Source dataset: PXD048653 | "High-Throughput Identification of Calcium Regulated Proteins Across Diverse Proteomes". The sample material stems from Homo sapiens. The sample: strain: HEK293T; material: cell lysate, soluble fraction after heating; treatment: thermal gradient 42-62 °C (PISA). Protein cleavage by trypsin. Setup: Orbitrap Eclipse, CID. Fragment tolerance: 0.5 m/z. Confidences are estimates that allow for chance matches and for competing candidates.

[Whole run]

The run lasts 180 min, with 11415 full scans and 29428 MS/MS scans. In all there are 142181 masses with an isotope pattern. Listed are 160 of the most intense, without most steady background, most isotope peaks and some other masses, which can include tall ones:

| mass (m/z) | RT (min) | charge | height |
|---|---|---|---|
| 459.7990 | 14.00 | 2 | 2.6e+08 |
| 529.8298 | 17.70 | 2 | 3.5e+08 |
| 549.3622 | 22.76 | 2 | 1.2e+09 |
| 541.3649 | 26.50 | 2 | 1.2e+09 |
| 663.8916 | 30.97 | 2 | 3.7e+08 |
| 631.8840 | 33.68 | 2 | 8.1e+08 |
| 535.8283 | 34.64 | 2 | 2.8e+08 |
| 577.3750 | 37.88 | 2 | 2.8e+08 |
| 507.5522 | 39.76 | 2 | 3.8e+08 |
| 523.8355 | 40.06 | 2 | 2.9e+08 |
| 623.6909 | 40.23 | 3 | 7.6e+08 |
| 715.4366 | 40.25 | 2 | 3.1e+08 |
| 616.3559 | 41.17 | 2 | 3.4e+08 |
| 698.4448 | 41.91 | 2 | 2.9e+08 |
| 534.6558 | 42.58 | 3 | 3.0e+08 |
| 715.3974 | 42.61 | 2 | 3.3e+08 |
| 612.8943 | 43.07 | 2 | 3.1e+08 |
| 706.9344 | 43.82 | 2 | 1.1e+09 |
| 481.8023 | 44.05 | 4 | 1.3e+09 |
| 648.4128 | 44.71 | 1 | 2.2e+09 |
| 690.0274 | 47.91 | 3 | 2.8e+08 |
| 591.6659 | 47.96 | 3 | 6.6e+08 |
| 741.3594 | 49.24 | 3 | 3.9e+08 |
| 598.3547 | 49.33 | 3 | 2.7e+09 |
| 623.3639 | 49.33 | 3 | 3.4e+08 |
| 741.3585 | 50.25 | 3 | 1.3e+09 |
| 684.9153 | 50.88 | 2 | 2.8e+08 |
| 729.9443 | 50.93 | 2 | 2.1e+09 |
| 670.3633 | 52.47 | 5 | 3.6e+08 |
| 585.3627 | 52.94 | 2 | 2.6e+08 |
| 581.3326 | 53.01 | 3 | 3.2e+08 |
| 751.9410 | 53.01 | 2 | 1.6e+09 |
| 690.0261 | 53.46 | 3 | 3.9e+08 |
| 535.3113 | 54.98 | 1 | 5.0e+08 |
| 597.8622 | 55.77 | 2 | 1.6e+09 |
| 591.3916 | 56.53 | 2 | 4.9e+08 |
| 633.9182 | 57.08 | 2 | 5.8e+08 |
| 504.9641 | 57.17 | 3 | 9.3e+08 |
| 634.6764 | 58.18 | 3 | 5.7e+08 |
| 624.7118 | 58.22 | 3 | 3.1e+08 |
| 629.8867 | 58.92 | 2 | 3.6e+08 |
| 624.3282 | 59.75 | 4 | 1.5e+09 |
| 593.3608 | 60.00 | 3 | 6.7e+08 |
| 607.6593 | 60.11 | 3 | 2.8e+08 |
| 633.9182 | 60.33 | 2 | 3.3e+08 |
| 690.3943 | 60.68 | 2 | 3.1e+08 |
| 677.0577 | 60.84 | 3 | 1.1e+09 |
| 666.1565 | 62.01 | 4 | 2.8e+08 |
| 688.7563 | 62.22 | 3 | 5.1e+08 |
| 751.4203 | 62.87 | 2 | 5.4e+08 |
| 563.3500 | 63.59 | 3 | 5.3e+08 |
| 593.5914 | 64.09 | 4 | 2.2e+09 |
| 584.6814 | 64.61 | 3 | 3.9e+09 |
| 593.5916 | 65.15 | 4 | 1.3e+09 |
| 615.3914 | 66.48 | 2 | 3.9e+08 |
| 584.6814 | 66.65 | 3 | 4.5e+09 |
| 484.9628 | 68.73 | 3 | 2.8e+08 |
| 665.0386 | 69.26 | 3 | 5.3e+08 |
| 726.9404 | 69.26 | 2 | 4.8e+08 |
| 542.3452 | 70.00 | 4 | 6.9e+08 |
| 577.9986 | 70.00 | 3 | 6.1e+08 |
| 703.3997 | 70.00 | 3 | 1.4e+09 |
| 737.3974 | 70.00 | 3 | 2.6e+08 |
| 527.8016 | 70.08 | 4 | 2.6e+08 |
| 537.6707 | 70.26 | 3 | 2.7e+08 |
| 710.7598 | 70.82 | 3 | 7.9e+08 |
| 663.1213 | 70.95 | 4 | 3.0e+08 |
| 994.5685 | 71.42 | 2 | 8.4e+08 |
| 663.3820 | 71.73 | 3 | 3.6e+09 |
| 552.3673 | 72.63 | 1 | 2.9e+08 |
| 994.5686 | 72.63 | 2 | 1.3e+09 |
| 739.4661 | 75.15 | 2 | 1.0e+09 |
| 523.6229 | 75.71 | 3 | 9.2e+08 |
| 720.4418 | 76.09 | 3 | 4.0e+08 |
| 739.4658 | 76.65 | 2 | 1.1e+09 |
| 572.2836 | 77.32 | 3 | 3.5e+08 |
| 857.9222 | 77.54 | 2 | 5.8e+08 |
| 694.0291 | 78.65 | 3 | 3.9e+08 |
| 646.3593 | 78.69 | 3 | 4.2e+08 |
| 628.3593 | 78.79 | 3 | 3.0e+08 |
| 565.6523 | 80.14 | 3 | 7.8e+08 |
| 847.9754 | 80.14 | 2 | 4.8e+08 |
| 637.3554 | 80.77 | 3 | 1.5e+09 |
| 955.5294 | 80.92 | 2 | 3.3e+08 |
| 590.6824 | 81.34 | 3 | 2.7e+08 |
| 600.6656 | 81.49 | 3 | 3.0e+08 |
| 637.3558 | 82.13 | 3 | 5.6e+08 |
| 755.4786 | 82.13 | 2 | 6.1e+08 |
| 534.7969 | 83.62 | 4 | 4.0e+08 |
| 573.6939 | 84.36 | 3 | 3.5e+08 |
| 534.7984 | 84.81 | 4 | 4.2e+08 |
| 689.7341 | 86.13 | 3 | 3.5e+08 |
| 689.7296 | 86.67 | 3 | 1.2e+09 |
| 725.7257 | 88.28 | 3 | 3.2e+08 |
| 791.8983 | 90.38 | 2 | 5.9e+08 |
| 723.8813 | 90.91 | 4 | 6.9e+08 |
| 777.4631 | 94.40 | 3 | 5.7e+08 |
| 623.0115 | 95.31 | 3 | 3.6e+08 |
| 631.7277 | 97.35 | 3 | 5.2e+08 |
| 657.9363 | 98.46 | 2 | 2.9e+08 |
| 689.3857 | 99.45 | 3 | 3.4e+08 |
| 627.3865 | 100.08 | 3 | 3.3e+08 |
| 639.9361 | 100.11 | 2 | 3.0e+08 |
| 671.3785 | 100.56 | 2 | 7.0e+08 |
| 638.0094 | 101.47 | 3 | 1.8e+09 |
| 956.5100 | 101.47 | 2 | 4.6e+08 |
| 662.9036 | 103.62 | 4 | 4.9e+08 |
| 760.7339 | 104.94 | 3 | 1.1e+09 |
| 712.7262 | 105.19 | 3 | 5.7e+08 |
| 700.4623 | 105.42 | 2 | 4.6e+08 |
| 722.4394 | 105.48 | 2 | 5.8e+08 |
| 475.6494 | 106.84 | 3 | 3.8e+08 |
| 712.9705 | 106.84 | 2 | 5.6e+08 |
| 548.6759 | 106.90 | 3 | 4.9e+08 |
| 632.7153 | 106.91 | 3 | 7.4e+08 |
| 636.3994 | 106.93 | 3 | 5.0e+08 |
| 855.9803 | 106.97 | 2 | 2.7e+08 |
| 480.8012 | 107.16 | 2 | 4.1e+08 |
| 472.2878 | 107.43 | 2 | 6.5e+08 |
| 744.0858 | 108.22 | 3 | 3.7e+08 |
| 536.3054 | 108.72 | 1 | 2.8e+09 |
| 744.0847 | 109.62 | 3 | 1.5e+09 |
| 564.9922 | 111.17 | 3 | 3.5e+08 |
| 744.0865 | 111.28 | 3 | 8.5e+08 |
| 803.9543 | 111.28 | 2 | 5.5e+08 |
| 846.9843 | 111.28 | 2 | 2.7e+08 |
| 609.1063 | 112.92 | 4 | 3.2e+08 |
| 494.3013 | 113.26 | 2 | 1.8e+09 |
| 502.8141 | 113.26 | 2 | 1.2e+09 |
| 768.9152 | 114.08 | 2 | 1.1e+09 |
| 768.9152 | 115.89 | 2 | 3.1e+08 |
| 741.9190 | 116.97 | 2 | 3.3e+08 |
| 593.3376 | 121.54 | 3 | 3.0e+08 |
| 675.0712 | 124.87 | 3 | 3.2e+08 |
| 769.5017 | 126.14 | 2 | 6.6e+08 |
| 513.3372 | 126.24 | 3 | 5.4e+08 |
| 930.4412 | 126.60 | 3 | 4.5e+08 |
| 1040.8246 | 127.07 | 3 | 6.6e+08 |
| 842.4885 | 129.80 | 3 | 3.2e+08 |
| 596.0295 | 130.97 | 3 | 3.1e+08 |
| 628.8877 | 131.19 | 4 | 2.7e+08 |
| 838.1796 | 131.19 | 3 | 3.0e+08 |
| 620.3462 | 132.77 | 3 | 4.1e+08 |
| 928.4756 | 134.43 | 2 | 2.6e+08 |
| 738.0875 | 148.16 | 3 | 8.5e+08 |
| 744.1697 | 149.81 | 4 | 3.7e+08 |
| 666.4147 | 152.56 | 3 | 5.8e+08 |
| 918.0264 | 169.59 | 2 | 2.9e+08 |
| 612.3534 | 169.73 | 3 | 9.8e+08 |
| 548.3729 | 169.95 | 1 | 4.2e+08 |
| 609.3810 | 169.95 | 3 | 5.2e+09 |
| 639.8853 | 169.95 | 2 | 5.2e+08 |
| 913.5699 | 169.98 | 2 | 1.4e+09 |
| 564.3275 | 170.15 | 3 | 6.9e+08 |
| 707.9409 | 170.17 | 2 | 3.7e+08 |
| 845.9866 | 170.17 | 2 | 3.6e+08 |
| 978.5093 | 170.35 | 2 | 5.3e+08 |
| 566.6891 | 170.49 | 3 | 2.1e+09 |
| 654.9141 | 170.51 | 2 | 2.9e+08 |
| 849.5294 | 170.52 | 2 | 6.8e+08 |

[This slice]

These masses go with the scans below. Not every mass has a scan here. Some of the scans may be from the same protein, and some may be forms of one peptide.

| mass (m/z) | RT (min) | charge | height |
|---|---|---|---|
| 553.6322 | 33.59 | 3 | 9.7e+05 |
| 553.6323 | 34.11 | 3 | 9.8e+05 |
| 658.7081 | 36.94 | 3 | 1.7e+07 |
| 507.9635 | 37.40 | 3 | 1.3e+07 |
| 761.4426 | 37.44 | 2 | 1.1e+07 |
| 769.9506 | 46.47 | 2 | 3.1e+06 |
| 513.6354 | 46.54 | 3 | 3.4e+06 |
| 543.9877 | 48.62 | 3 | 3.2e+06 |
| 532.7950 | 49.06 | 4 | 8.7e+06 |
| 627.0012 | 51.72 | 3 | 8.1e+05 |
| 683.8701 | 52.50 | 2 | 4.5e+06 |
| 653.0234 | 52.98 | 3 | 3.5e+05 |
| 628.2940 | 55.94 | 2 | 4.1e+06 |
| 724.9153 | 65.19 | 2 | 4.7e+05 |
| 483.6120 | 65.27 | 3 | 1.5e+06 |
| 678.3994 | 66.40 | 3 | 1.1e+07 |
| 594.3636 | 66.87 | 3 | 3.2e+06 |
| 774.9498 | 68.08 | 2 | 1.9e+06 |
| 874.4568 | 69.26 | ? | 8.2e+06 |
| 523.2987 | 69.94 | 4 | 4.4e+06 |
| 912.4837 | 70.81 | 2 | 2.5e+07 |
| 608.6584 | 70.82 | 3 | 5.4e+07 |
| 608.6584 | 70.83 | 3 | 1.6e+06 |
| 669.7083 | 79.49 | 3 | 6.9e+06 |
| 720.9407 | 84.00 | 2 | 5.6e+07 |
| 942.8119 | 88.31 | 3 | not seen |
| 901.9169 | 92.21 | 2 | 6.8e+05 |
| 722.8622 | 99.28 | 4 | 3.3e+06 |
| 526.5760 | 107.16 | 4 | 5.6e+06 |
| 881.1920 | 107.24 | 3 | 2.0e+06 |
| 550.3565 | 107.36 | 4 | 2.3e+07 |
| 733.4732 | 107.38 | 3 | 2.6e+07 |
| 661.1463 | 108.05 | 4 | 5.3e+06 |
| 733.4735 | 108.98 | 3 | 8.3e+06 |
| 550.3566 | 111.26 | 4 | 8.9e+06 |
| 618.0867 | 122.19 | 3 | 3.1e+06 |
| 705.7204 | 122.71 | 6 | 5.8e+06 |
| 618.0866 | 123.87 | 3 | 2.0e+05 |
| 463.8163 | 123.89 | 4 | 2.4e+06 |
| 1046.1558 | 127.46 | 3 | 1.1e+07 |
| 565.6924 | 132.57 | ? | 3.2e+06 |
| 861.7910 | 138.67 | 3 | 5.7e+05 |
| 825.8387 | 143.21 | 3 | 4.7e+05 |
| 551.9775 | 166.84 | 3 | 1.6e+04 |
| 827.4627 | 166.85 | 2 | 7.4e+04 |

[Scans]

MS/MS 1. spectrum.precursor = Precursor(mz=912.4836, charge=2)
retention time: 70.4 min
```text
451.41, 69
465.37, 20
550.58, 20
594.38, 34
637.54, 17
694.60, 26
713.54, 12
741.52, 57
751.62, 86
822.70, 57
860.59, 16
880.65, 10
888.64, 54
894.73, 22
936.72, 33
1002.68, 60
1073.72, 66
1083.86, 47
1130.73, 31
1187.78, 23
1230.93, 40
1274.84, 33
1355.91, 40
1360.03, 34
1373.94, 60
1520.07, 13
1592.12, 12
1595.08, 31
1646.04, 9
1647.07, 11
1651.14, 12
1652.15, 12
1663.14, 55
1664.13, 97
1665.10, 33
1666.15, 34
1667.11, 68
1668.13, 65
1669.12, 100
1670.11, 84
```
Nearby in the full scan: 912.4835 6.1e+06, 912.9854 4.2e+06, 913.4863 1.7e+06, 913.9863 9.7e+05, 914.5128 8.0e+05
Fragment ions: 451.41 y1; 465.37 b1; 550.58 y2; 594.38 b2; 637.54 y3; 694.60 y4; 713.54 a3; 741.52 b3; 751.62 y5; 822.70 y6; 860.59 a4; 888.64 b4; 936.72 y7; 1002.68 b5; 1073.72 b6; 1083.86 y8; 1130.73 b7; 1187.78 b8; 1230.93 y9; 1274.84 b9; 1360.03 y10; 1373.94 b10
Peptide: [TMTpro]-C[Carbamidomethyl]EFFNAGGSVK[TMTpro]
Confidence: 99%

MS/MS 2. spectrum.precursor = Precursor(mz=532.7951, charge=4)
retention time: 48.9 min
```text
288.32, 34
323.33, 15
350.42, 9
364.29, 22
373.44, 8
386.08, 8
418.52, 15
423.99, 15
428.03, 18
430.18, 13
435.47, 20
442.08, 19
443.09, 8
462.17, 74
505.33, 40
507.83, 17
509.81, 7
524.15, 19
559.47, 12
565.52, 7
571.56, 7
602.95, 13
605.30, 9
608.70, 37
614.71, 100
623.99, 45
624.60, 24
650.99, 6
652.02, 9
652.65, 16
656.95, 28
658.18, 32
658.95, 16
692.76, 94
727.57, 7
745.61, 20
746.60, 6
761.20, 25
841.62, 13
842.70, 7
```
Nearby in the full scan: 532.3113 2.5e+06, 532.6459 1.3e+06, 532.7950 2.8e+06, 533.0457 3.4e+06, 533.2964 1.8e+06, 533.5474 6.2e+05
Fragment ions: 373.44 y5²⁺; 418.52 b1; 608.70 y4; 614.71 b8²⁺; 692.76 b9²⁺; 727.57 y5-H2O; 745.61 y5; 761.20 b10²⁺
Peptide: [TMTpro]-ILQSREVPRHLC[Carbamidomethyl]C[Carbamidomethyl]R
Confidence: 35%

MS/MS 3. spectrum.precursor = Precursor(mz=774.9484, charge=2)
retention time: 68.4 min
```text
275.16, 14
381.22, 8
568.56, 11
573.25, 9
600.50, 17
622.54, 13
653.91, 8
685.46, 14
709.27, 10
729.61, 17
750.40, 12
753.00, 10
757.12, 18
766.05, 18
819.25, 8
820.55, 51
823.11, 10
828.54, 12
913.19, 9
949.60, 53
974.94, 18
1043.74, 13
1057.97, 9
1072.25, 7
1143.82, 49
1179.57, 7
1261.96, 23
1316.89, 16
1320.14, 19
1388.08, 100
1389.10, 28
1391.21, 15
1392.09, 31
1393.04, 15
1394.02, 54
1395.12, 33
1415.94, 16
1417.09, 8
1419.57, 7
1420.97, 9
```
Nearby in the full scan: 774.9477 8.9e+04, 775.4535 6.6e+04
Fragment ions: 600.50 y5; 622.54 b3; 729.61 y6; 766.05 parent-H2O²⁺; 820.55 b5; 828.54 y7; 949.60 b6; 1143.82 y10; 1261.96 b9
Peptide: [TMTpro]-TSEVVEIQALR
Confidence: 98%

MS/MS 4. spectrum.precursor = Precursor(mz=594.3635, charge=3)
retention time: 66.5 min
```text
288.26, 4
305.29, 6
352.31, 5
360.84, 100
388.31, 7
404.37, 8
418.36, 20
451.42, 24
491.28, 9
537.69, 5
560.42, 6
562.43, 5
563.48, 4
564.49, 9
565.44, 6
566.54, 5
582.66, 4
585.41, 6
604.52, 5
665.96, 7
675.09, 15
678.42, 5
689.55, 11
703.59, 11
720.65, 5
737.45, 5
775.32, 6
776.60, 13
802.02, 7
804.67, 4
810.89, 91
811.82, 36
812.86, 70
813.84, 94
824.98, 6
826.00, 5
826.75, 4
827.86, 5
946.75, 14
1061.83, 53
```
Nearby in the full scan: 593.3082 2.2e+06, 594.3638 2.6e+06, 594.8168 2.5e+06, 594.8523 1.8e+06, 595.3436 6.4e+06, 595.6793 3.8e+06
Fragment ions: 404.37 b1; 418.36 y4²⁺; 451.42 y1; 491.28 b2; 604.52 b3; 665.96 b10²⁺; 689.55 y10²⁺; 703.59 b4; 720.65 y3; 946.75 b7; 1061.83 b8
Peptide: [TMTpro]-VSLVGADDLRK[TMTpro]
Confidence: 99%

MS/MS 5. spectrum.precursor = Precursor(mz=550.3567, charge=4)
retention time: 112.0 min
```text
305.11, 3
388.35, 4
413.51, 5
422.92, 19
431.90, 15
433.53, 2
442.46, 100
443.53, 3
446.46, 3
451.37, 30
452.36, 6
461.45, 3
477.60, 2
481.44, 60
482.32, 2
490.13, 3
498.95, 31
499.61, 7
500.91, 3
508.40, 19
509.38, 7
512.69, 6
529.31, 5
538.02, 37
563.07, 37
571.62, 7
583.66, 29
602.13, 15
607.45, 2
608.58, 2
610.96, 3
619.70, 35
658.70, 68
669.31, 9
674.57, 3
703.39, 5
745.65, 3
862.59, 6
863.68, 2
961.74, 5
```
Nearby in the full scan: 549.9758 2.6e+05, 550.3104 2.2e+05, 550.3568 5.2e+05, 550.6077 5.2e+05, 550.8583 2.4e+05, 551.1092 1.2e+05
Fragment ions: 422.92 b6-H2O²⁺; 431.90 b6²⁺; 442.46 y2²⁺; 451.37 y1; 452.36 y1+i; 481.44 b7²⁺; 498.95 y3²⁺; 508.40 y8³⁺; 538.02 b8²⁺; 563.07 y4²⁺; 602.13 b9²⁺; 619.70 y5²⁺ or b3; 658.70 b10²⁺; 669.31 y6²⁺; 862.59 b6; 863.68 b6+i; 961.74 b7
Peptide: [TMTpro]-SNLGSVVLQLK[TMTpro]K[TMTpro]
Confidence: 99%

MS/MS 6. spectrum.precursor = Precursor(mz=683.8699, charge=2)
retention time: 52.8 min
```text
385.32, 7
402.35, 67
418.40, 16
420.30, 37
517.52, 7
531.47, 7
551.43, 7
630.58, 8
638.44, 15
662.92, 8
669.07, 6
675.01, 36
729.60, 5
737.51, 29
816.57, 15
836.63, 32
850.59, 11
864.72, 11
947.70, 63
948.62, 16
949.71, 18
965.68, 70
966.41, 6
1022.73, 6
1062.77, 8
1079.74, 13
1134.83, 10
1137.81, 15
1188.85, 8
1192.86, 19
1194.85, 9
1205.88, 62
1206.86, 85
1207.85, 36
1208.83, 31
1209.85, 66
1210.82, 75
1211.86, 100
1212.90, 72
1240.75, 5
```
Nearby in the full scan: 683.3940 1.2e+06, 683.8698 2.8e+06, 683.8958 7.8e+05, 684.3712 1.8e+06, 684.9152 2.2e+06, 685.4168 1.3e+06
Fragment ions: 385.32 y4-NH3; 402.35 y4; 420.30 b1; 531.47 y5; 551.43 b2; 630.58 y6; 638.44 b3; 675.01 parent-H2O²⁺; 729.60 y7; 737.51 b4; 816.57 y8; 836.63 b5; 947.70 y9; 948.62 y9+i; 965.68 b6; 1022.73 b7; 1079.74 b8; 1192.86 b9
Peptide: [TMTpro]-DMSVVEGGLR
Confidence: 99%

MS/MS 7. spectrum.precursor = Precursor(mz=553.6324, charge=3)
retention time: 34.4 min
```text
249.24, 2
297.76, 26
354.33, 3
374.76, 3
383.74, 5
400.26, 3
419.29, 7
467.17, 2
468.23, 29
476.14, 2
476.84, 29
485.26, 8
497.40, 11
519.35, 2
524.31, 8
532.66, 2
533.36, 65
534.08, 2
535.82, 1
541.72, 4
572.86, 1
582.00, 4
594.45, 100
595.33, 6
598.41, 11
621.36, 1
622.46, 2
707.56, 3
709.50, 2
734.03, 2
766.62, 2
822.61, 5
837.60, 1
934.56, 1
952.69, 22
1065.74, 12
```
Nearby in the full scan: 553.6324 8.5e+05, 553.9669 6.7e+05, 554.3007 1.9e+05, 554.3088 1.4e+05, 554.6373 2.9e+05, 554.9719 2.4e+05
Fragment ions: 297.76 y5²⁺; 354.33 y6²⁺; 400.26 y3; 419.29 b6²⁺; 476.84 b7²⁺; 497.40 y4; 524.31 b8-H2O²⁺; 533.36 b8²⁺; 582.00 b9²⁺; 594.45 y5; 595.33 y5+i; 622.46 b3; 707.56 y6; 709.50 b4; 822.61 y7; 837.60 b6; 952.69 b7; 1065.74 b8
Peptide: [TMTpro]-YPGSGADLPPPQR
Confidence: 99%

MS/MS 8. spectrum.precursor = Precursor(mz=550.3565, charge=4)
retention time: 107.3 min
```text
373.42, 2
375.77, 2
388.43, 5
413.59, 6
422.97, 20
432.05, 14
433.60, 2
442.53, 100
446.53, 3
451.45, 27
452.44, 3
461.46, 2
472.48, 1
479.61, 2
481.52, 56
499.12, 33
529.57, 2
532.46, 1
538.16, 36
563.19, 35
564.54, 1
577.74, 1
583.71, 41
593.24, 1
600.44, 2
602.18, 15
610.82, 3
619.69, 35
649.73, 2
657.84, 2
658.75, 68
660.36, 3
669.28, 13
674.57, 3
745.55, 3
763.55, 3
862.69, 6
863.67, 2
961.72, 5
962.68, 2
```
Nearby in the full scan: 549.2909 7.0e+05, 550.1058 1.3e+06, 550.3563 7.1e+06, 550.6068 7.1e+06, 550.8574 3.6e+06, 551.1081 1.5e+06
Same precursor as scan 5, but 5 min earlier. The peaks in common include that scan's b8²⁺, b9²⁺, b10²⁺, y1, y2²⁺, y3²⁺, y4²⁺ and y6²⁺.
Fragment ions: 422.97 b6-H2O²⁺; 432.05 b6²⁺; 442.53 y2²⁺; 451.45 y1; 452.44 y1+i; 481.52 b7²⁺; 499.12 y3²⁺; 538.16 b8²⁺; 563.19 y4²⁺; 602.18 b9²⁺; 619.69 y5²⁺ or b3; 658.75 b10²⁺; 669.28 y6²⁺; 745.55 b5-H2O; 763.55 b5; 862.69 b6; 863.67 b6+i; 961.72 b7; 962.68 b7+i
Peptide: [TMTpro]-SNLGSVVLQLK[TMTpro]K[TMTpro]
Confidence: 99%

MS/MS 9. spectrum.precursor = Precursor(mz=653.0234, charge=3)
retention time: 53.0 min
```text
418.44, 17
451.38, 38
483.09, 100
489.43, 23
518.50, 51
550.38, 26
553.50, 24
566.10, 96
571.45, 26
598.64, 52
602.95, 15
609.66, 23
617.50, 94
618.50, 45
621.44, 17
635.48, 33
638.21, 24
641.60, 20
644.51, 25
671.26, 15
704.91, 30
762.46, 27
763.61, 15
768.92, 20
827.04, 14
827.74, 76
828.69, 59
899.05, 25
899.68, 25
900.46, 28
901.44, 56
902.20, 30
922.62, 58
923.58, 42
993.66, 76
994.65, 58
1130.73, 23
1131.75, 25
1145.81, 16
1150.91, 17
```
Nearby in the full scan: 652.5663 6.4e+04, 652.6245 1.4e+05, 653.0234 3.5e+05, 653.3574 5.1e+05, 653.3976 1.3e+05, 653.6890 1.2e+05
Fragment ions: 418.44 b1; 483.09 b6²⁺; 489.43 b2; 518.50 b7²⁺; 550.38 y4; 566.10 y9²⁺; 598.64 b8²⁺; 617.50 b3; 618.50 b3+i; 671.26 y11²⁺; 762.46 y6; 763.61 y6+i; 768.92 b11²⁺; 827.74 b5; 922.62 y7; 923.58 y7+i; 993.66 y8; 994.65 y8+i; 1130.73 y9
Peptide: [TMTpro]-LAQPLHAC[Carbamidomethyl]LVQC[Carbamidomethyl]SR
Confidence: 90%

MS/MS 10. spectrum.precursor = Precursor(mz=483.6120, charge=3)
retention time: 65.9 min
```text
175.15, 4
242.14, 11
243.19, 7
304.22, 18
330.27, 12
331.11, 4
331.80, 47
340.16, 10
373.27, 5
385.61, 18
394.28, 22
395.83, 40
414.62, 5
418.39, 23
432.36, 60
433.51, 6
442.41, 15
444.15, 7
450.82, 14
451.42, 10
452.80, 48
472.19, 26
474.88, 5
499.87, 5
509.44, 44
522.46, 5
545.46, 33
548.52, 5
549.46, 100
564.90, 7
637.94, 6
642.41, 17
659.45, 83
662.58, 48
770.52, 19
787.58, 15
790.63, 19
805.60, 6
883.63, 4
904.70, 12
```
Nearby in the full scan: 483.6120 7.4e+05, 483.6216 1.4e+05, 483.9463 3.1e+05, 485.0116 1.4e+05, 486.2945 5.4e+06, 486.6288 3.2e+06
Fragment ions: 175.15 y1; 304.22 y2; 330.27 y5²⁺; 394.28 y6²⁺; 395.83 b4²⁺; 418.39 b1; 432.36 y3; 433.51 y3+i; 450.82 y7²⁺; 452.80 b5²⁺; 509.44 b6²⁺; 545.46 y4; 549.46 b2; 637.94 b8²⁺; 642.41 y5-NH3; 659.45 y5; 662.58 b3; 770.52 y6-NH3; 787.58 y6; 790.63 b4; 883.63 y7-NH3; 904.70 b5
Peptide: [TMTpro]-IMLQNLQER
Confidence: 99%

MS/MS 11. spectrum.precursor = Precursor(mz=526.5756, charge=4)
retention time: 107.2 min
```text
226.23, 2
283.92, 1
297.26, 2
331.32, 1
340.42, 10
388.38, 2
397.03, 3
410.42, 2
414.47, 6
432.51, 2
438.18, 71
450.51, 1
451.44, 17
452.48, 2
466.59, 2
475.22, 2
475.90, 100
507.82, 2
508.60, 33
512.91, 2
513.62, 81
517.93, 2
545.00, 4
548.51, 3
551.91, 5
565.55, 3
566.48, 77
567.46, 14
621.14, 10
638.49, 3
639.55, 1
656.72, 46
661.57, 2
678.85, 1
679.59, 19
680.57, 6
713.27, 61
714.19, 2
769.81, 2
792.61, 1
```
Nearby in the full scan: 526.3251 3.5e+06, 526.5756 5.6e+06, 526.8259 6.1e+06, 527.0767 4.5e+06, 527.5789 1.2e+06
Fragment ions: 340.42 y3²⁺; 397.03 y4²⁺; 451.44 y1; 452.48 y1+i; 508.60 b3²⁺; 545.00 y7²⁺; 548.51 y2-H2O; 565.55 b2-H2O; 566.48 y2; 567.46 y2+i; 621.14 b5²⁺; 656.72 b6²⁺; 661.57 y3-H2O; 679.59 y3; 680.57 y3+i; 713.27 b7²⁺
Peptide: [TMTpro]-MFK[TMTpro]PQALLDK[TMTpro]
Confidence: 99%

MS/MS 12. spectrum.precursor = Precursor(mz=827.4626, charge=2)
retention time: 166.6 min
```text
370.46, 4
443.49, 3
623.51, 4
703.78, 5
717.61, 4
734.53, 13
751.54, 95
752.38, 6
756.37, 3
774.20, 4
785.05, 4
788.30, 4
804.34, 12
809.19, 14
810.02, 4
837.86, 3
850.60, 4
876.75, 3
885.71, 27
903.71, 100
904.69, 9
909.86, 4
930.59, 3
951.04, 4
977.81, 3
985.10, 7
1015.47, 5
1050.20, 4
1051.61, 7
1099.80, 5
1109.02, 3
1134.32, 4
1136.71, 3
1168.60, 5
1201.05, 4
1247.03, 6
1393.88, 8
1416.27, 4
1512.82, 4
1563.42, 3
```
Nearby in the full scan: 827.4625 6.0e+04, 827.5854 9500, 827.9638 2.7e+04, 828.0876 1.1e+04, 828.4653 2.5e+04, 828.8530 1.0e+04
Fragment ions: 703.78 b4; 734.53 y6-NH3; 751.54 y6; 752.38 y6+i; 804.34 b5; 850.60 y7; 885.71 b6-H2O; 903.71 b6; 904.69 b6+i; 1099.80 b8; 1247.03 b9; 1393.88 b10
Peptide: [TMTpro]-DAVITVPVFFNQ
Confidence: 99%

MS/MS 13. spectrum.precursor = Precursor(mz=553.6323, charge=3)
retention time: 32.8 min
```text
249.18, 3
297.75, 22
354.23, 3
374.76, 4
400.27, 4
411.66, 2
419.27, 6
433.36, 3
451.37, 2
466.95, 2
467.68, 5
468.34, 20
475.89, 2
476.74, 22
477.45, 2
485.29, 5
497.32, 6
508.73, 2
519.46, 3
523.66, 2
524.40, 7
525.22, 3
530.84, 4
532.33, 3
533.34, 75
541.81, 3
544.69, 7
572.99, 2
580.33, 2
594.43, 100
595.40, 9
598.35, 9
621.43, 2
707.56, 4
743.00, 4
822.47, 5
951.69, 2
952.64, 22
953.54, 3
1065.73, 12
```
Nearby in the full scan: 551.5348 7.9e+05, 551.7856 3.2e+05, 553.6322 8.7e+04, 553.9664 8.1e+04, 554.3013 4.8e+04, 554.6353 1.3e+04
Same precursor as scan 7, but 2 min earlier. Recurring here: that scan's b8²⁺, y3, y4, y5, y5²⁺, y6, y6²⁺ and y7.
Fragment ions: 249.18 y4²⁺; 297.75 y5²⁺; 354.23 y6²⁺; 400.27 y3; 419.27 b6²⁺; 466.95 y9-H2O²⁺; 468.34 b1; 476.74 b7²⁺; 497.32 y4; 519.46 y10²⁺; 524.40 b8-H2O²⁺; 533.34 b8²⁺; 594.43 y5; 595.40 y5+i; 621.43 b10-H2O²⁺; 707.56 y6; 743.00 b12²⁺; 822.47 y7; 952.64 b7; 953.54 b7+i; 1065.73 b8
Peptide: [TMTpro]-YPGSGADLPPPQR
Confidence: 99%

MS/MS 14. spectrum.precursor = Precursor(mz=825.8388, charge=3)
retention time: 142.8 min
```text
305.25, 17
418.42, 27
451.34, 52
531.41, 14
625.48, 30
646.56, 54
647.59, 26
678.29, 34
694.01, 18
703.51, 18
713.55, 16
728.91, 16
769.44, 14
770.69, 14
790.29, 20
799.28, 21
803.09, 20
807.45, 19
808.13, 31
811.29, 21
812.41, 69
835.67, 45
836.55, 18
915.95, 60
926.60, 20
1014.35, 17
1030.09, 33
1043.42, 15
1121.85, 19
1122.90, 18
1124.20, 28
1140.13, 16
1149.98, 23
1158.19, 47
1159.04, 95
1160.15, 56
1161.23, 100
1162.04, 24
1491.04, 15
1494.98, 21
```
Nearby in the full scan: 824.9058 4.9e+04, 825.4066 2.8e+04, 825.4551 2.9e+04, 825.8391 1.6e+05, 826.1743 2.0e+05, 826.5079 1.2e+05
Fragment ions: 418.42 b1; 451.34 y1; 531.41 b2; 625.48 y3; 646.56 b3; 647.59 b3+i; 678.29 y7²⁺; 703.51 b4; 713.55 y8²⁺; 812.41 b10-H2O²⁺; 835.67 y5; 836.55 y5+i; 915.95 y12²⁺; 1030.09 y14²⁺; 1121.85 b8
Peptide: [TMTpro]-ILDGFSLASK[TMTpro]PLSSK[TMTpro]
Confidence: 99%

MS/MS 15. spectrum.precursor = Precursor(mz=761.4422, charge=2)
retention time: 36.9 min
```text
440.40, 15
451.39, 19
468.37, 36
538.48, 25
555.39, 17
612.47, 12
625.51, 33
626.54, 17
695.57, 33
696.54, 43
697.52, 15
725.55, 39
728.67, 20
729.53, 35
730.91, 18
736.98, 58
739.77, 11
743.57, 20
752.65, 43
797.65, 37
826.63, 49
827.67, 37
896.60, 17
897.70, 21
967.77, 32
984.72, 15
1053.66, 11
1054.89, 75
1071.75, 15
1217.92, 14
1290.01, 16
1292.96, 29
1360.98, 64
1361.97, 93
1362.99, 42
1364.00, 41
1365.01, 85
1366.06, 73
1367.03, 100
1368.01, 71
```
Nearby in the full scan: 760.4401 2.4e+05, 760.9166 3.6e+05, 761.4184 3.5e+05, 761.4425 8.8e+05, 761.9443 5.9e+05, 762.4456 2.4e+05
Fragment ions: 440.40 a1; 451.39 y1; 468.37 b1; 538.48 y2; 555.39 b2; 612.47 b3; 625.51 y3; 626.54 y3+i; 696.54 y4; 697.52 y4+i; 725.55 b4; 752.65 parent-H2O²⁺; 797.65 y5; 826.63 b5; 897.70 b6; 967.77 y7; 984.72 b7; 1053.66 b8-H2O; 1054.89 y8; 1071.75 b8
Peptide: [TMTpro]-YSGLTASSK[TMTpro]
Confidence: 99%

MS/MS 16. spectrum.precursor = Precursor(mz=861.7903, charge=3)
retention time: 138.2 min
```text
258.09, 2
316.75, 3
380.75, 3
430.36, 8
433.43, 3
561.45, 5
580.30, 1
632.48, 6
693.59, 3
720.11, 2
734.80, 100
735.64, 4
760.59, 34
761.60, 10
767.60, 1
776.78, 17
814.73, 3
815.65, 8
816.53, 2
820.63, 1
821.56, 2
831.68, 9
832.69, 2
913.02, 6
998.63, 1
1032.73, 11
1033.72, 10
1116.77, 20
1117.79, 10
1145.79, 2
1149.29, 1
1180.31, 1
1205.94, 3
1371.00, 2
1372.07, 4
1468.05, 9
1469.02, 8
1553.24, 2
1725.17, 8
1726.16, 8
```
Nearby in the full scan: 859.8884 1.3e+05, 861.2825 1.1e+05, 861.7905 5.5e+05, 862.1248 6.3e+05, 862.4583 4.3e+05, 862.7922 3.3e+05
Fragment ions: 430.36 b5²⁺; 433.43 b1; 561.45 b2; 632.48 b3; 734.80 y12²⁺; 760.59 b4; 761.60 b4+i; 776.78 b11²⁺; 814.73 y13²⁺; 831.68 a5; 1032.73 y8; 1116.77 b7; 1117.79 b7+i; 1145.79 y9; 1371.00 y11; 1468.05 y12; 1469.02 y12+i; 1725.17 y14; 1726.16 y14+i
Peptide: [TMTpro]-QQAQVPC[Carbamidomethyl]PPQLPEEELFLR
Confidence: 99%

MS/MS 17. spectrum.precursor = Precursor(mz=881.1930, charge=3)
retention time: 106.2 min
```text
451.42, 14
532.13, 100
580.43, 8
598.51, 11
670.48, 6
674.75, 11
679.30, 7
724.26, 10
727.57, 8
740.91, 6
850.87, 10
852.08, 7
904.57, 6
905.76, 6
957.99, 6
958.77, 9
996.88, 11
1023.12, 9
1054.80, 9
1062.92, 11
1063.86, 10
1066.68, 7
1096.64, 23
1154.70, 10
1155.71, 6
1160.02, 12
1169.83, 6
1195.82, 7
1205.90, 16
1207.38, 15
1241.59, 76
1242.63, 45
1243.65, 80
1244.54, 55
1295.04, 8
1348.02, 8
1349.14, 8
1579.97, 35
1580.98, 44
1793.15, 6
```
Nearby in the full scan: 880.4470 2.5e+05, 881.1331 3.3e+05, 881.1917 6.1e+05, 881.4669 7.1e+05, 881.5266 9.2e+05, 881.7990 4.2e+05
Fragment ions: 451.42 y1; 580.43 y4²⁺; 598.51 b7²⁺; 670.48 y9³⁺; 674.75 y6²⁺; 724.26 y7²⁺; 996.88 y3; 1066.68 b6; 1160.02 y4; 1195.82 b7; 1295.04 b8; 1348.02 y6; 1349.14 y6+i
Peptide: YEEIVK[TMTpro]EVSTYIK[TMTpro]K[TMTpro]
Confidence: 60%

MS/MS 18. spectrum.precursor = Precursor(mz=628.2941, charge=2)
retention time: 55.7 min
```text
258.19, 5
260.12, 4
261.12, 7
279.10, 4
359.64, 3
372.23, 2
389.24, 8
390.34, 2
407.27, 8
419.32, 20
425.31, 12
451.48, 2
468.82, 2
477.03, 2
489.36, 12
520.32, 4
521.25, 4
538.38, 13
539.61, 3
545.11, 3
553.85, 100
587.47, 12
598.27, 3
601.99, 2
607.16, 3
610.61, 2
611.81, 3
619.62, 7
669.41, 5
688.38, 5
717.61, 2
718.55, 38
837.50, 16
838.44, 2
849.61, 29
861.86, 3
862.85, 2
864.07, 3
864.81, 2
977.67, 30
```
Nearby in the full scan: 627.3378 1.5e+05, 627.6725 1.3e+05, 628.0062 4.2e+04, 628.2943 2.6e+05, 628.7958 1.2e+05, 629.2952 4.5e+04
Fragment ions: 389.24 y3-H2O; 407.27 y3; 419.32 b1; 520.32 y4-H2O; 538.38 y4; 587.47 b3; 619.62 parent-H2O²⁺; 669.41 y5; 718.55 b4; 837.50 y7; 838.44 y7+i; 849.61 b5; 977.67 b6
Peptide: [TMTpro]-NPAMMQEM
Confidence: 99%

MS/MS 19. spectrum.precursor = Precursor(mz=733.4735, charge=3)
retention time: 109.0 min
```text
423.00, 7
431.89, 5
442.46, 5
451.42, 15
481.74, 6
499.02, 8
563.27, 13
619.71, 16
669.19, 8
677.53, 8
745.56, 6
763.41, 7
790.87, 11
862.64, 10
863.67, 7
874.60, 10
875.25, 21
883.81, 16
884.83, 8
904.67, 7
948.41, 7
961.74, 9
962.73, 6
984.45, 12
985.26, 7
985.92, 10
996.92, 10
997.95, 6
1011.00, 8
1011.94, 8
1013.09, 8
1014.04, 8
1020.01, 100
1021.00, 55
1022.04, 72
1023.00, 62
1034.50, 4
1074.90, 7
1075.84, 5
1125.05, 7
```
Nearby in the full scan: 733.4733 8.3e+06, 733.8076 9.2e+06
Same neutral mass as scan 5, in a different charge state, but 3 min earlier. Shared peaks include that scan's b6²⁺, b7, b7²⁺, y1, y2²⁺, y3²⁺, y4²⁺ and y6²⁺.
Fragment ions: 423.00 b6-H2O²⁺; 431.89 b6²⁺; 442.46 y2²⁺; 451.42 y1; 481.74 b7²⁺; 499.02 y3²⁺; 563.27 y4²⁺; 619.71 b3 or y5²⁺; 669.19 y6²⁺; 745.56 b5-H2O; 763.41 b5; 790.87 y9²⁺; 862.64 b6; 874.60 b11²⁺; 883.81 y2; 884.83 y2+i; 961.74 b7; 962.73 b7+i; 996.92 y3; 997.95 y3+i; 1074.90 b8; 1075.84 b8+i; 1125.05 y4
Peptide: [TMTpro]-SNLGSVVLQLK[TMTpro]K[TMTpro]
Confidence: 99%

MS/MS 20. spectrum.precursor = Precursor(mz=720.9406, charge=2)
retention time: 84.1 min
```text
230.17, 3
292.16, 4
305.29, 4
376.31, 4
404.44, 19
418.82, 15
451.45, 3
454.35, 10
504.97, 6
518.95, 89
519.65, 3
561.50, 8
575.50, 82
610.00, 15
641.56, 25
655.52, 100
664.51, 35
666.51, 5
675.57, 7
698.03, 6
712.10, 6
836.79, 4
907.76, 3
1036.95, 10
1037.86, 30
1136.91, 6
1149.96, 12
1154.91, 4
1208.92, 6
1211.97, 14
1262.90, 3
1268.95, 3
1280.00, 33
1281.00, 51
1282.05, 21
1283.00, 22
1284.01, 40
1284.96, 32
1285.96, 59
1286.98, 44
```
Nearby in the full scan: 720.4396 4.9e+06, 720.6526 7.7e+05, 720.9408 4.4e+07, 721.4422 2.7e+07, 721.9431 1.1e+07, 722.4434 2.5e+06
Fragment ions: 292.16 y2; 376.31 a1; 404.44 b1; 519.65 y6²⁺; 575.50 b5²⁺; 655.52 b6²⁺; 712.10 parent-H2O²⁺; 836.79 b2; 907.76 b3; 1036.95 b4; 1037.86 y6; 1149.96 b5
Peptide: [TMTpro]-VK[TMTpro]AELC[Carbamidomethyl]L
Confidence: 95%

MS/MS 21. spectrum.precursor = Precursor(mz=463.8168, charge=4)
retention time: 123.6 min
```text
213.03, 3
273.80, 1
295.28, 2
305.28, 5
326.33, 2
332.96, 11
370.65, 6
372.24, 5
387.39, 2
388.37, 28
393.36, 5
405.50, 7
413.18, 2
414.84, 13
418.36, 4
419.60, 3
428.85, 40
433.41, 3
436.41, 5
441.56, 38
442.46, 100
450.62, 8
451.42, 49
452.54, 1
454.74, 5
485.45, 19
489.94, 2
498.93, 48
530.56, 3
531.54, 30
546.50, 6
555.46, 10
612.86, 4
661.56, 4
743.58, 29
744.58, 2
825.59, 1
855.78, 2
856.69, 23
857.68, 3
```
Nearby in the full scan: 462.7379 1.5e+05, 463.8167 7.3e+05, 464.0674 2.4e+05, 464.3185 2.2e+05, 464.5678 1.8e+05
Fragment ions: 372.24 b4²⁺; 418.36 b1; 428.85 b5²⁺; 433.41 y1-H2O; 441.56 y6³⁺; 442.46 y2²⁺; 451.42 y1; 452.54 y1+i; 485.45 b6²⁺; 498.93 y3²⁺; 531.54 b2; 555.46 y4²⁺; 661.56 y6²⁺; 743.58 b4; 744.58 b4+i; 856.69 b5; 857.68 b5+i
Peptide: [TMTpro]-ILPDILK[TMTpro]K[TMTpro]
Confidence: 99%

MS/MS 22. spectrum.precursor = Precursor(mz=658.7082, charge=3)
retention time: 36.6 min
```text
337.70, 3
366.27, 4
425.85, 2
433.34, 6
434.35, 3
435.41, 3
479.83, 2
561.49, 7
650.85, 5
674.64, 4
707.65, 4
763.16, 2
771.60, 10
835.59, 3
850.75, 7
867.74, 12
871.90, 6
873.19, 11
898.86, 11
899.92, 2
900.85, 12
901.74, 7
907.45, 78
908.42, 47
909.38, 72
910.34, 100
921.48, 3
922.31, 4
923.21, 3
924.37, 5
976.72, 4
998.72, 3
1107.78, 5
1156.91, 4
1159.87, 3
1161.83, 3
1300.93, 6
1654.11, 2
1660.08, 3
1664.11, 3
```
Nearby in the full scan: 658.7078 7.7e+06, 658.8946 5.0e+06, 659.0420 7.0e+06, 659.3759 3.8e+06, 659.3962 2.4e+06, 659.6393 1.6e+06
Fragment ions: 433.34 b1; 561.49 b2; 674.64 b3; 707.65 y10²⁺; 771.60 y11²⁺; 850.75 y4-NH3; 867.74 y4; 900.85 b11²⁺; 976.72 b7; 998.72 y5; 1107.78 b8; 1156.91 y7; 1300.93 y9
Peptide: [TMTpro]-QQIGSSAMPYK[TMTpro]R
Confidence: 99%

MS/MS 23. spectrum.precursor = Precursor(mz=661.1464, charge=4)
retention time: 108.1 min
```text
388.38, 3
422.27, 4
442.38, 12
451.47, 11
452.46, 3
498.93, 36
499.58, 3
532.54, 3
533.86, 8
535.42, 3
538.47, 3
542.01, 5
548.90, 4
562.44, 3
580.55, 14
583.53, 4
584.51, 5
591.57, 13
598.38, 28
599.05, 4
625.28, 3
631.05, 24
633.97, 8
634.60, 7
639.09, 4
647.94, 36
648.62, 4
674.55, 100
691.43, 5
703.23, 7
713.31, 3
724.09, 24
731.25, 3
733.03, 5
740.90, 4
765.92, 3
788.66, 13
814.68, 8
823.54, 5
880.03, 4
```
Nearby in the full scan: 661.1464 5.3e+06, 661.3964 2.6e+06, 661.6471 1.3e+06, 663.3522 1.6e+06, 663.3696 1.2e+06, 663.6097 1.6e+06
Fragment ions: 422.27 b3; 442.38 y2²⁺; 451.47 y1; 452.46 y1+i; 498.93 y3²⁺; 535.42 b4; 580.55 y4²⁺; 598.38 b7²⁺; 631.05 y5²⁺; 647.94 b8²⁺; 674.55 y6²⁺; 724.09 y7²⁺; 788.66 y8²⁺; 823.54 b11²⁺
Peptide: YEEIVK[TMTpro]EVSTYIK[TMTpro]K[TMTpro]
Confidence: 99%

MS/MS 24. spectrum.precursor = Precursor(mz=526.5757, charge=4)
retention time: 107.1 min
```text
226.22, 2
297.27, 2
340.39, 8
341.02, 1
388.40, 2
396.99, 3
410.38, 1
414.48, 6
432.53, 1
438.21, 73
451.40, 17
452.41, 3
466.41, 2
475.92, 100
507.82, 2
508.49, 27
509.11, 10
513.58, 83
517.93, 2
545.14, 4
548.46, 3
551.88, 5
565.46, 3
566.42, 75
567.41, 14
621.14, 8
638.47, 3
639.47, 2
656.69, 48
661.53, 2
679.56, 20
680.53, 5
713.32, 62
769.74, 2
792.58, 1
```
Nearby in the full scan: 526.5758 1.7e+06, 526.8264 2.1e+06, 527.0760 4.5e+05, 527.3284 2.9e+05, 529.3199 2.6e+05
The same precursor as scan 11 and at about the same time. The peaks in common include that scan's b6²⁺, b7²⁺, y1, y2, y3, y3²⁺, y4²⁺ and y7²⁺.
Fragment ions: 340.39 y3²⁺; 396.99 y4²⁺; 451.40 y1; 452.41 y1+i; 508.49 b3²⁺; 545.14 y7²⁺; 548.46 y2-H2O; 565.46 b2-H2O; 566.42 y2; 567.41 y2+i; 621.14 b5²⁺; 656.69 b6²⁺; 661.53 y3-H2O; 679.56 y3; 680.53 y3+i; 713.32 b7²⁺
Peptide: [TMTpro]-MFK[TMTpro]PQALLDK[TMTpro]
Confidence: 99%

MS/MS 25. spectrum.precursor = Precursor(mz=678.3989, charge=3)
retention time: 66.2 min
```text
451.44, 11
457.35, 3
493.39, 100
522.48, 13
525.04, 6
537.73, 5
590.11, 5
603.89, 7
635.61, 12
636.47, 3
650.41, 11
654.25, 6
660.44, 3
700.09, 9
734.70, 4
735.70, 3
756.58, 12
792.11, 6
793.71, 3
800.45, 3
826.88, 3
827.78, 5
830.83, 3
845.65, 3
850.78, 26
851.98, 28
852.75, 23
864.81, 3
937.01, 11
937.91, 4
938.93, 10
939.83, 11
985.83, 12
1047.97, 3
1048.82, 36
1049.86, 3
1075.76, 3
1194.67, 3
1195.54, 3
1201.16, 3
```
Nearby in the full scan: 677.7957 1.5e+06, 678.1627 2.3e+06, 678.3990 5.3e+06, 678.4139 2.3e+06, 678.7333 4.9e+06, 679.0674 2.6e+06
Fragment ions: 451.44 y1; 493.39 b7²⁺; 522.48 y2; 525.04 y7²⁺; 635.61 y3; 636.47 y3+i; 650.41 b10²⁺; 700.09 b11²⁺; 734.70 y4; 756.58 b12²⁺; 792.11 b13²⁺; 985.83 b7; 1048.82 y7; 1049.86 y7+i
Peptide: [TMTpro]-RPGAALDPGC[Carbamidomethyl]VLAK[TMTpro]
Confidence: 90%

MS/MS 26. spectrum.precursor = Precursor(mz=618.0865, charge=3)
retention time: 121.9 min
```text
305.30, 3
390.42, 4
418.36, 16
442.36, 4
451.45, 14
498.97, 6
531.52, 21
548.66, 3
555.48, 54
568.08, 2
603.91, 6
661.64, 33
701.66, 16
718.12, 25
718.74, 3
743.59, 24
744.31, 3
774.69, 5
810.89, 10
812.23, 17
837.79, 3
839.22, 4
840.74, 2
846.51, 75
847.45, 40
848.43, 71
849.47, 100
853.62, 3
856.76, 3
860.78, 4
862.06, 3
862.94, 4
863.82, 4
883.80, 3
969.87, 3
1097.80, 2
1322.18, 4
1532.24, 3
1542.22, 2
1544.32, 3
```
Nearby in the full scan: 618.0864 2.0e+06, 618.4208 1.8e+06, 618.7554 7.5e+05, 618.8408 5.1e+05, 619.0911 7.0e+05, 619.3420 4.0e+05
Same neutral mass as scan 21, in a different charge state, but 2 min earlier. Shared peaks include that scan's b2, b4, b5, y1, y2²⁺, y3²⁺, y4²⁺ and y6²⁺.
Fragment ions: 390.42 a1; 418.36 b1; 442.36 y2²⁺; 451.45 y1; 498.97 y3²⁺; 531.52 b2; 555.48 y4²⁺; 603.91 y5-H2O²⁺; 661.64 y6²⁺; 701.66 b7²⁺; 718.12 y7²⁺; 743.59 b4; 856.76 b5; 883.80 y2; 969.87 b6
Peptide: [TMTpro]-ILPDILK[TMTpro]K[TMTpro]
Confidence: 99%

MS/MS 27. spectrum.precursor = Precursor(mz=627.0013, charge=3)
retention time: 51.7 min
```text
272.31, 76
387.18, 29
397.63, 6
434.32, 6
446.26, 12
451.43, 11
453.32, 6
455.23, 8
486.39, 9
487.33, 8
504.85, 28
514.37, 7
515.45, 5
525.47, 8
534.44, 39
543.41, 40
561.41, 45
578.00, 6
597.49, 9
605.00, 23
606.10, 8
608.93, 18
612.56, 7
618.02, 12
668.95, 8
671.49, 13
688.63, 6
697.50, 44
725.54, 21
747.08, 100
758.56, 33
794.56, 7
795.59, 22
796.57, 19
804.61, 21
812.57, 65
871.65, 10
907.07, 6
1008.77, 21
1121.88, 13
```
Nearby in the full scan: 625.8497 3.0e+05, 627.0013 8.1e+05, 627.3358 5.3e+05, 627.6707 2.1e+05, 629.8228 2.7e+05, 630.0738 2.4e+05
Fragment ions: 272.31 y2; 434.32 b1; 486.39 y4; 504.85 b7²⁺; 525.47 y5-H2O or y10-H2O²⁺; 534.44 y10²⁺; 543.41 y5; 561.41 b8²⁺; 578.00 y11²⁺; 597.49 b2; 668.95 b10²⁺; 671.49 y6; 688.63 b11-H2O²⁺; 697.50 b11²⁺; 725.54 b4; 747.08 b12²⁺; 758.56 y7; 794.56 b5-H2O; 795.59 b13-H2O²⁺; 804.61 b13²⁺; 812.57 b5; 871.65 y8; 1008.77 b7; 1121.88 b8
Peptide: [TMTpro]-EYGASPVLSQGVDPR
Confidence: 99%

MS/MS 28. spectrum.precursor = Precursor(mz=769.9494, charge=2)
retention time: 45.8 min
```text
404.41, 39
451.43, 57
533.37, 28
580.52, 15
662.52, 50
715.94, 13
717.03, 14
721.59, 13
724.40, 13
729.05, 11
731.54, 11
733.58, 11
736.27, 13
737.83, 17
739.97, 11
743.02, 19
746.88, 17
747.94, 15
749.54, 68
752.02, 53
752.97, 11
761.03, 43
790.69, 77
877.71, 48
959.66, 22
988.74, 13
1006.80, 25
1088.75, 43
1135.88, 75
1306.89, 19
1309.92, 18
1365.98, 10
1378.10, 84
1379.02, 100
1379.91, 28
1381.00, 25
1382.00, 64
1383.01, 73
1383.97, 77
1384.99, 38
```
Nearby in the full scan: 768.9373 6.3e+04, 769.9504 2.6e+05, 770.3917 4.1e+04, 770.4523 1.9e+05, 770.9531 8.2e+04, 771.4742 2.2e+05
Fragment ions: 404.41 b1; 451.43 y1; 533.37 b2; 580.52 y2; 662.52 b3; 721.59 a4; 731.54 b4-H2O; 749.54 b4; 761.03 parent-H2O²⁺; 790.69 y4; 877.71 y5; 959.66 b6; 988.74 y6-H2O; 1006.80 y6; 1088.75 b7; 1135.88 y7
Peptide: [TMTpro]-VEESPLEK[TMTpro]
Confidence: 99%

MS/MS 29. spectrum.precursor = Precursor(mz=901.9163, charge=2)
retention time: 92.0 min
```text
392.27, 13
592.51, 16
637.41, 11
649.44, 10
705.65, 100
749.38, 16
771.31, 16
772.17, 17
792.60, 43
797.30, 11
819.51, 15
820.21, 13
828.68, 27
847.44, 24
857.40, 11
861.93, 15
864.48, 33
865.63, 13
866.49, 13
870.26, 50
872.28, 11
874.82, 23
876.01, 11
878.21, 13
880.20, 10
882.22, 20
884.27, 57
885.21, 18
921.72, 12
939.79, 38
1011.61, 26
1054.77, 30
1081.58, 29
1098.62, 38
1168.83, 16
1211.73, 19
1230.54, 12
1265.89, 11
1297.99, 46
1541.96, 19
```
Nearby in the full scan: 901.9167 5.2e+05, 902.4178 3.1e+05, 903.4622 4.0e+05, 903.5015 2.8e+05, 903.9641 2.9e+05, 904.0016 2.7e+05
Fragment ions: 592.51 b3; 705.65 b4; 749.38 y6; 792.60 b5; 847.44 y7-NH3; 864.48 y7; 865.63 y7+i; 921.72 b6-H2O; 939.79 b6; 1011.61 y8; 1054.77 b7; 1081.58 y9-NH3; 1098.62 y9; 1168.83 b8; 1211.73 y10; 1297.99 b9; 1541.96 b11
Peptide: [TMTpro]-SSLLSFDNEDENE
Confidence: 99%

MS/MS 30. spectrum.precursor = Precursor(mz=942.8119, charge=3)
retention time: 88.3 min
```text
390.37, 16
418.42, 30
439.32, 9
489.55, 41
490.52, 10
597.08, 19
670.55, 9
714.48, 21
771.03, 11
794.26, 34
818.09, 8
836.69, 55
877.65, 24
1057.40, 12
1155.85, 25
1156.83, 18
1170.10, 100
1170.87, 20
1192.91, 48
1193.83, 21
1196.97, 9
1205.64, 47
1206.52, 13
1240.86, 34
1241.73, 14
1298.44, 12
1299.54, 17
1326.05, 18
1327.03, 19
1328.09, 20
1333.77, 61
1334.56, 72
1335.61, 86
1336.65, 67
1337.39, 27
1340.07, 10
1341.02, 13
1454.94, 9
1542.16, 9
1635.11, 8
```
Fragment ions: 390.37 a1; 418.42 b1; 489.55 b2; 490.52 b2+i; 597.08 y7²⁺; 670.55 y8²⁺; 714.48 b4; 771.03 y10²⁺; 818.09 b11²⁺; 836.69 y11²⁺; 877.65 b5; 1057.40 y14²⁺; 1155.85 b7; 1156.83 b7+i; 1192.91 y7; 1193.83 y7+i; 1327.03 b17²⁺; 1340.07 y8; 1635.11 b11
Peptide: [TMTpro]-IAPQYYDMSNFPQC[Carbamidomethyl]EAK[TMTpro]R
Confidence: 99%

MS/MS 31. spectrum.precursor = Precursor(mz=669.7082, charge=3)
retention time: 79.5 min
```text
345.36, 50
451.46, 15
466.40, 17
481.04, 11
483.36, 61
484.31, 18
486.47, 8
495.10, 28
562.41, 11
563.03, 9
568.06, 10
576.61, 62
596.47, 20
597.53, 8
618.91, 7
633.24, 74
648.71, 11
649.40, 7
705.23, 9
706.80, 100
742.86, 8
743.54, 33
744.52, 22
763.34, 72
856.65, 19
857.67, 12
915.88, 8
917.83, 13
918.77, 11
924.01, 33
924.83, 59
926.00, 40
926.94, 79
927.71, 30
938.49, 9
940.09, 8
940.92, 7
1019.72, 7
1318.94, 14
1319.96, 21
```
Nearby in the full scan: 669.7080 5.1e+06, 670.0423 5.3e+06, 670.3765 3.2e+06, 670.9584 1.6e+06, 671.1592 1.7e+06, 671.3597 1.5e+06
Fragment ions: 345.36 b3²⁺; 466.40 y4-NH3; 483.36 y4; 484.31 y4+i; 495.10 b6²⁺; 576.61 b7²⁺; 596.47 y5; 597.53 y5+i; 633.24 b8²⁺; 706.80 b9²⁺; 743.54 y6; 763.34 b10²⁺; 856.65 y7; 857.67 y7+i; 1019.72 y8
Peptide: [TMTpro]-RLDGNQYLFLPPNR
Confidence: 90%

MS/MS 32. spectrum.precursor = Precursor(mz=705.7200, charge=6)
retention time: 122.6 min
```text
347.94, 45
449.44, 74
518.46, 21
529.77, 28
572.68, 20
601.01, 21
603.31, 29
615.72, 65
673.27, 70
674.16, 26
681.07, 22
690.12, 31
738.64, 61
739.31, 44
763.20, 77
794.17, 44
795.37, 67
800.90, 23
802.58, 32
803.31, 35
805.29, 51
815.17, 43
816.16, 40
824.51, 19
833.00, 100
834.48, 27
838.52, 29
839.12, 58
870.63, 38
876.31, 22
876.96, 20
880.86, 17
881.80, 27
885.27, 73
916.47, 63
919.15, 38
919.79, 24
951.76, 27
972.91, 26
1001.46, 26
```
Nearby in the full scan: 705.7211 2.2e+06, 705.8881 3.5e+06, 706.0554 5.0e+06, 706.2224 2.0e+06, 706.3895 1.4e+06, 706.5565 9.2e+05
Fragment ions: 347.94 y3²⁺; 449.44 b2²⁺; 518.46 y6²⁺; 603.31 b5²⁺; 690.12 b7²⁺; 738.64 b8²⁺ or y10²⁺; 802.58 y11²⁺; 838.52 b17³⁺; 876.31 b18³⁺; 919.15 y21³⁺ or b19³⁺; 972.91 b12²⁺
Peptide: [TMTpro]-C[Carbamidomethyl]K[TMTpro]PPLSSPILELHSEDTLQMDGHILDSK[TMTpro]R
Confidence: 98%

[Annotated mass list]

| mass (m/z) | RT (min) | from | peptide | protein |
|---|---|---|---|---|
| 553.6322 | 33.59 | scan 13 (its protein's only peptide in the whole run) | [TMTpro]-YPGSGADLPPPQR | ABRAXAS2 (rests on one peptide) |
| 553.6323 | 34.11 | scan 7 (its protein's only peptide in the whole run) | [TMTpro]-YPGSGADLPPPQR | ABRAXAS2 (rests on one peptide) |
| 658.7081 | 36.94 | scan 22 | [TMTpro]-QQIGSSAMPYK[TMTpro]R | ADSL |
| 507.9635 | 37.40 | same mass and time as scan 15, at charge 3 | [TMTpro]-YSGLTASSK[TMTpro] | KIAA1143 |
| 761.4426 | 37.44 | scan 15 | [TMTpro]-YSGLTASSK[TMTpro] | KIAA1143 |
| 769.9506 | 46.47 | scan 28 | [TMTpro]-VEESPLEK[TMTpro] | MAP7D3 |
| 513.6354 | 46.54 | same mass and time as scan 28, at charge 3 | [TMTpro]-VEESPLEK[TMTpro] | MAP7D3 |
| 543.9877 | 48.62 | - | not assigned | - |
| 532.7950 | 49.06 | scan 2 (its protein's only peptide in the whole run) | [TMTpro]-ILQSREVPRHLC[Carbamidomethyl]C[Carbamidomethyl]R (only a guess) | POMGNT2, if the peptide is right (rests on one peptide) |
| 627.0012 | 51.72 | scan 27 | [TMTpro]-EYGASPVLSQGVDPR | ESPL1 |
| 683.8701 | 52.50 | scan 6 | [TMTpro]-DMSVVEGGLR | SKIC2 |
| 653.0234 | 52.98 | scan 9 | [TMTpro]-LAQPLHAC[Carbamidomethyl]LVQC[Carbamidomethyl]SR | ESPL1 |
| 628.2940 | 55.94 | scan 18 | [TMTpro]-NPAMMQEM | UBQLN4 (or a close relative) |
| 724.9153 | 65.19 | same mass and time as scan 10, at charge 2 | [TMTpro]-IMLQNLQER | MAP7D3 |
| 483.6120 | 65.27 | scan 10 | [TMTpro]-IMLQNLQER | MAP7D3 |
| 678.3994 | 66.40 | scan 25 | [TMTpro]-RPGAALDPGC[Carbamidomethyl]VLAK[TMTpro] | ACACA |
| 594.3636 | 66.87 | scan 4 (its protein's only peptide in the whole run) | [TMTpro]-VSLVGADDLRK[TMTpro] | SCRIB (rests on one peptide) |
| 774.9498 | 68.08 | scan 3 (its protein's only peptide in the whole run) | [TMTpro]-TSEVVEIQALR | HSPBAP1 (rests on one peptide) |
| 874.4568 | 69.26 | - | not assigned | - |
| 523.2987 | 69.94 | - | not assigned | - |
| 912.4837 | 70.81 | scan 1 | [TMTpro]-C[Carbamidomethyl]EFFNAGGSVK[TMTpro] | CBS |
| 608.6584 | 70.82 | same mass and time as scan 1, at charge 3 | [TMTpro]-C[Carbamidomethyl]EFFNAGGSVK[TMTpro] | CBS |
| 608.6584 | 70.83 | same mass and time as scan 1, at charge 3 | [TMTpro]-C[Carbamidomethyl]EFFNAGGSVK[TMTpro] | CBS |
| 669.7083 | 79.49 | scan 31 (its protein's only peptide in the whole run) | [TMTpro]-RLDGNQYLFLPPNR | SIRT1 (rests on one peptide) |
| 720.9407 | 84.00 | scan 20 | [TMTpro]-VK[TMTpro]AELC[Carbamidomethyl]L | ADSL |
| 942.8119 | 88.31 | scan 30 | [TMTpro]-IAPQYYDMSNFPQC[Carbamidomethyl]EAK[TMTpro]R | DHX15 |
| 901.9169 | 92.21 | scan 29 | [TMTpro]-SSLLSFDNEDENE | KIAA1143 |
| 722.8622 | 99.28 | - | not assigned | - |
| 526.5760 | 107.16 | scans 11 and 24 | [TMTpro]-MFK[TMTpro]PQALLDK[TMTpro] | FERMT2 |
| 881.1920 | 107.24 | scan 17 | YEEIVK[TMTpro]EVSTYIK[TMTpro]K[TMTpro] (uncertain) | EEF1A1 (or a close relative), if the peptide is right |
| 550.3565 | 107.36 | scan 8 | [TMTpro]-SNLGSVVLQLK[TMTpro]K[TMTpro] | DHX15 |
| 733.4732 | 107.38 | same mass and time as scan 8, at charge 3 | [TMTpro]-SNLGSVVLQLK[TMTpro]K[TMTpro] | DHX15 |
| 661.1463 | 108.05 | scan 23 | YEEIVK[TMTpro]EVSTYIK[TMTpro]K[TMTpro] | EEF1A1 (or a close relative) |
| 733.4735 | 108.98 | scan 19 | [TMTpro]-SNLGSVVLQLK[TMTpro]K[TMTpro] | DHX15 |
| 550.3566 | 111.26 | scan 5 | [TMTpro]-SNLGSVVLQLK[TMTpro]K[TMTpro] | DHX15 |
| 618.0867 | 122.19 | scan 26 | [TMTpro]-ILPDILK[TMTpro]K[TMTpro] | CBS |
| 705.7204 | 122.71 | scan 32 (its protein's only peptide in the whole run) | [TMTpro]-C[Carbamidomethyl]K[TMTpro]PPLSSPILELHSEDTLQMDGHILDSK[TMTpro]R | LCMT1 (rests on one peptide) |
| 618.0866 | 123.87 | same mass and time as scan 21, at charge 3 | [TMTpro]-ILPDILK[TMTpro]K[TMTpro] | CBS |
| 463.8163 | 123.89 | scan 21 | [TMTpro]-ILPDILK[TMTpro]K[TMTpro] | CBS |
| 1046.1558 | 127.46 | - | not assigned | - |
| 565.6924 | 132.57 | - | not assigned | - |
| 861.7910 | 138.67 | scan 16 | [TMTpro]-QQAQVPC[Carbamidomethyl]PPQLPEEELFLR | ESPL1 |
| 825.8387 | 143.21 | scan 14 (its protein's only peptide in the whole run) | [TMTpro]-ILDGFSLASK[TMTpro]PLSSK[TMTpro] | GPATCH1 (rests on one peptide) |
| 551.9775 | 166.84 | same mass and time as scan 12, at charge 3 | [TMTpro]-DAVITVPVFFNQ | HYOU1 |
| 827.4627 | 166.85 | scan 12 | [TMTpro]-DAVITVPVFFNQ | HYOU1 |

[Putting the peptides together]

- Scans 1, 21 and 26: 2 peptides of Cystathionine beta-synthase (CBS, P35520). These scans cover residues 76-83 and 109-119 of its 551 residues.
- Scans 5, 8, 19 and 30: 2 peptides of ATP-dependent RNA helicase DHX15 (DHX15, O43143). These scans cover residues 505-516 and 761-778 of its 795 residues.
- Scans 9, 16 and 27: 3 peptides of Separin (ESPL1, Q14674). These scans cover residues 120-133, 1084-1102 and 1932-1946 of its 2120 residues.
- Scans 10 and 28: 2 peptides of MAP7 domain-containing protein 3 (MAP7D3, Q8IWC1). These scans cover residues 287-294 and 700-708 of its 876 residues.
- Scans 15 and 29: 2 peptides of Uncharacterized protein KIAA1143 (KIAA1143, Q96AT1). These scans cover residues 109-117 and 142-154 of its 154 residues.
- Scans 20 and 22: 2 peptides of Adenylosuccinate lyase (ADSL, P30566). These scans cover residues 285-296 and 478-484 of its 484 residues.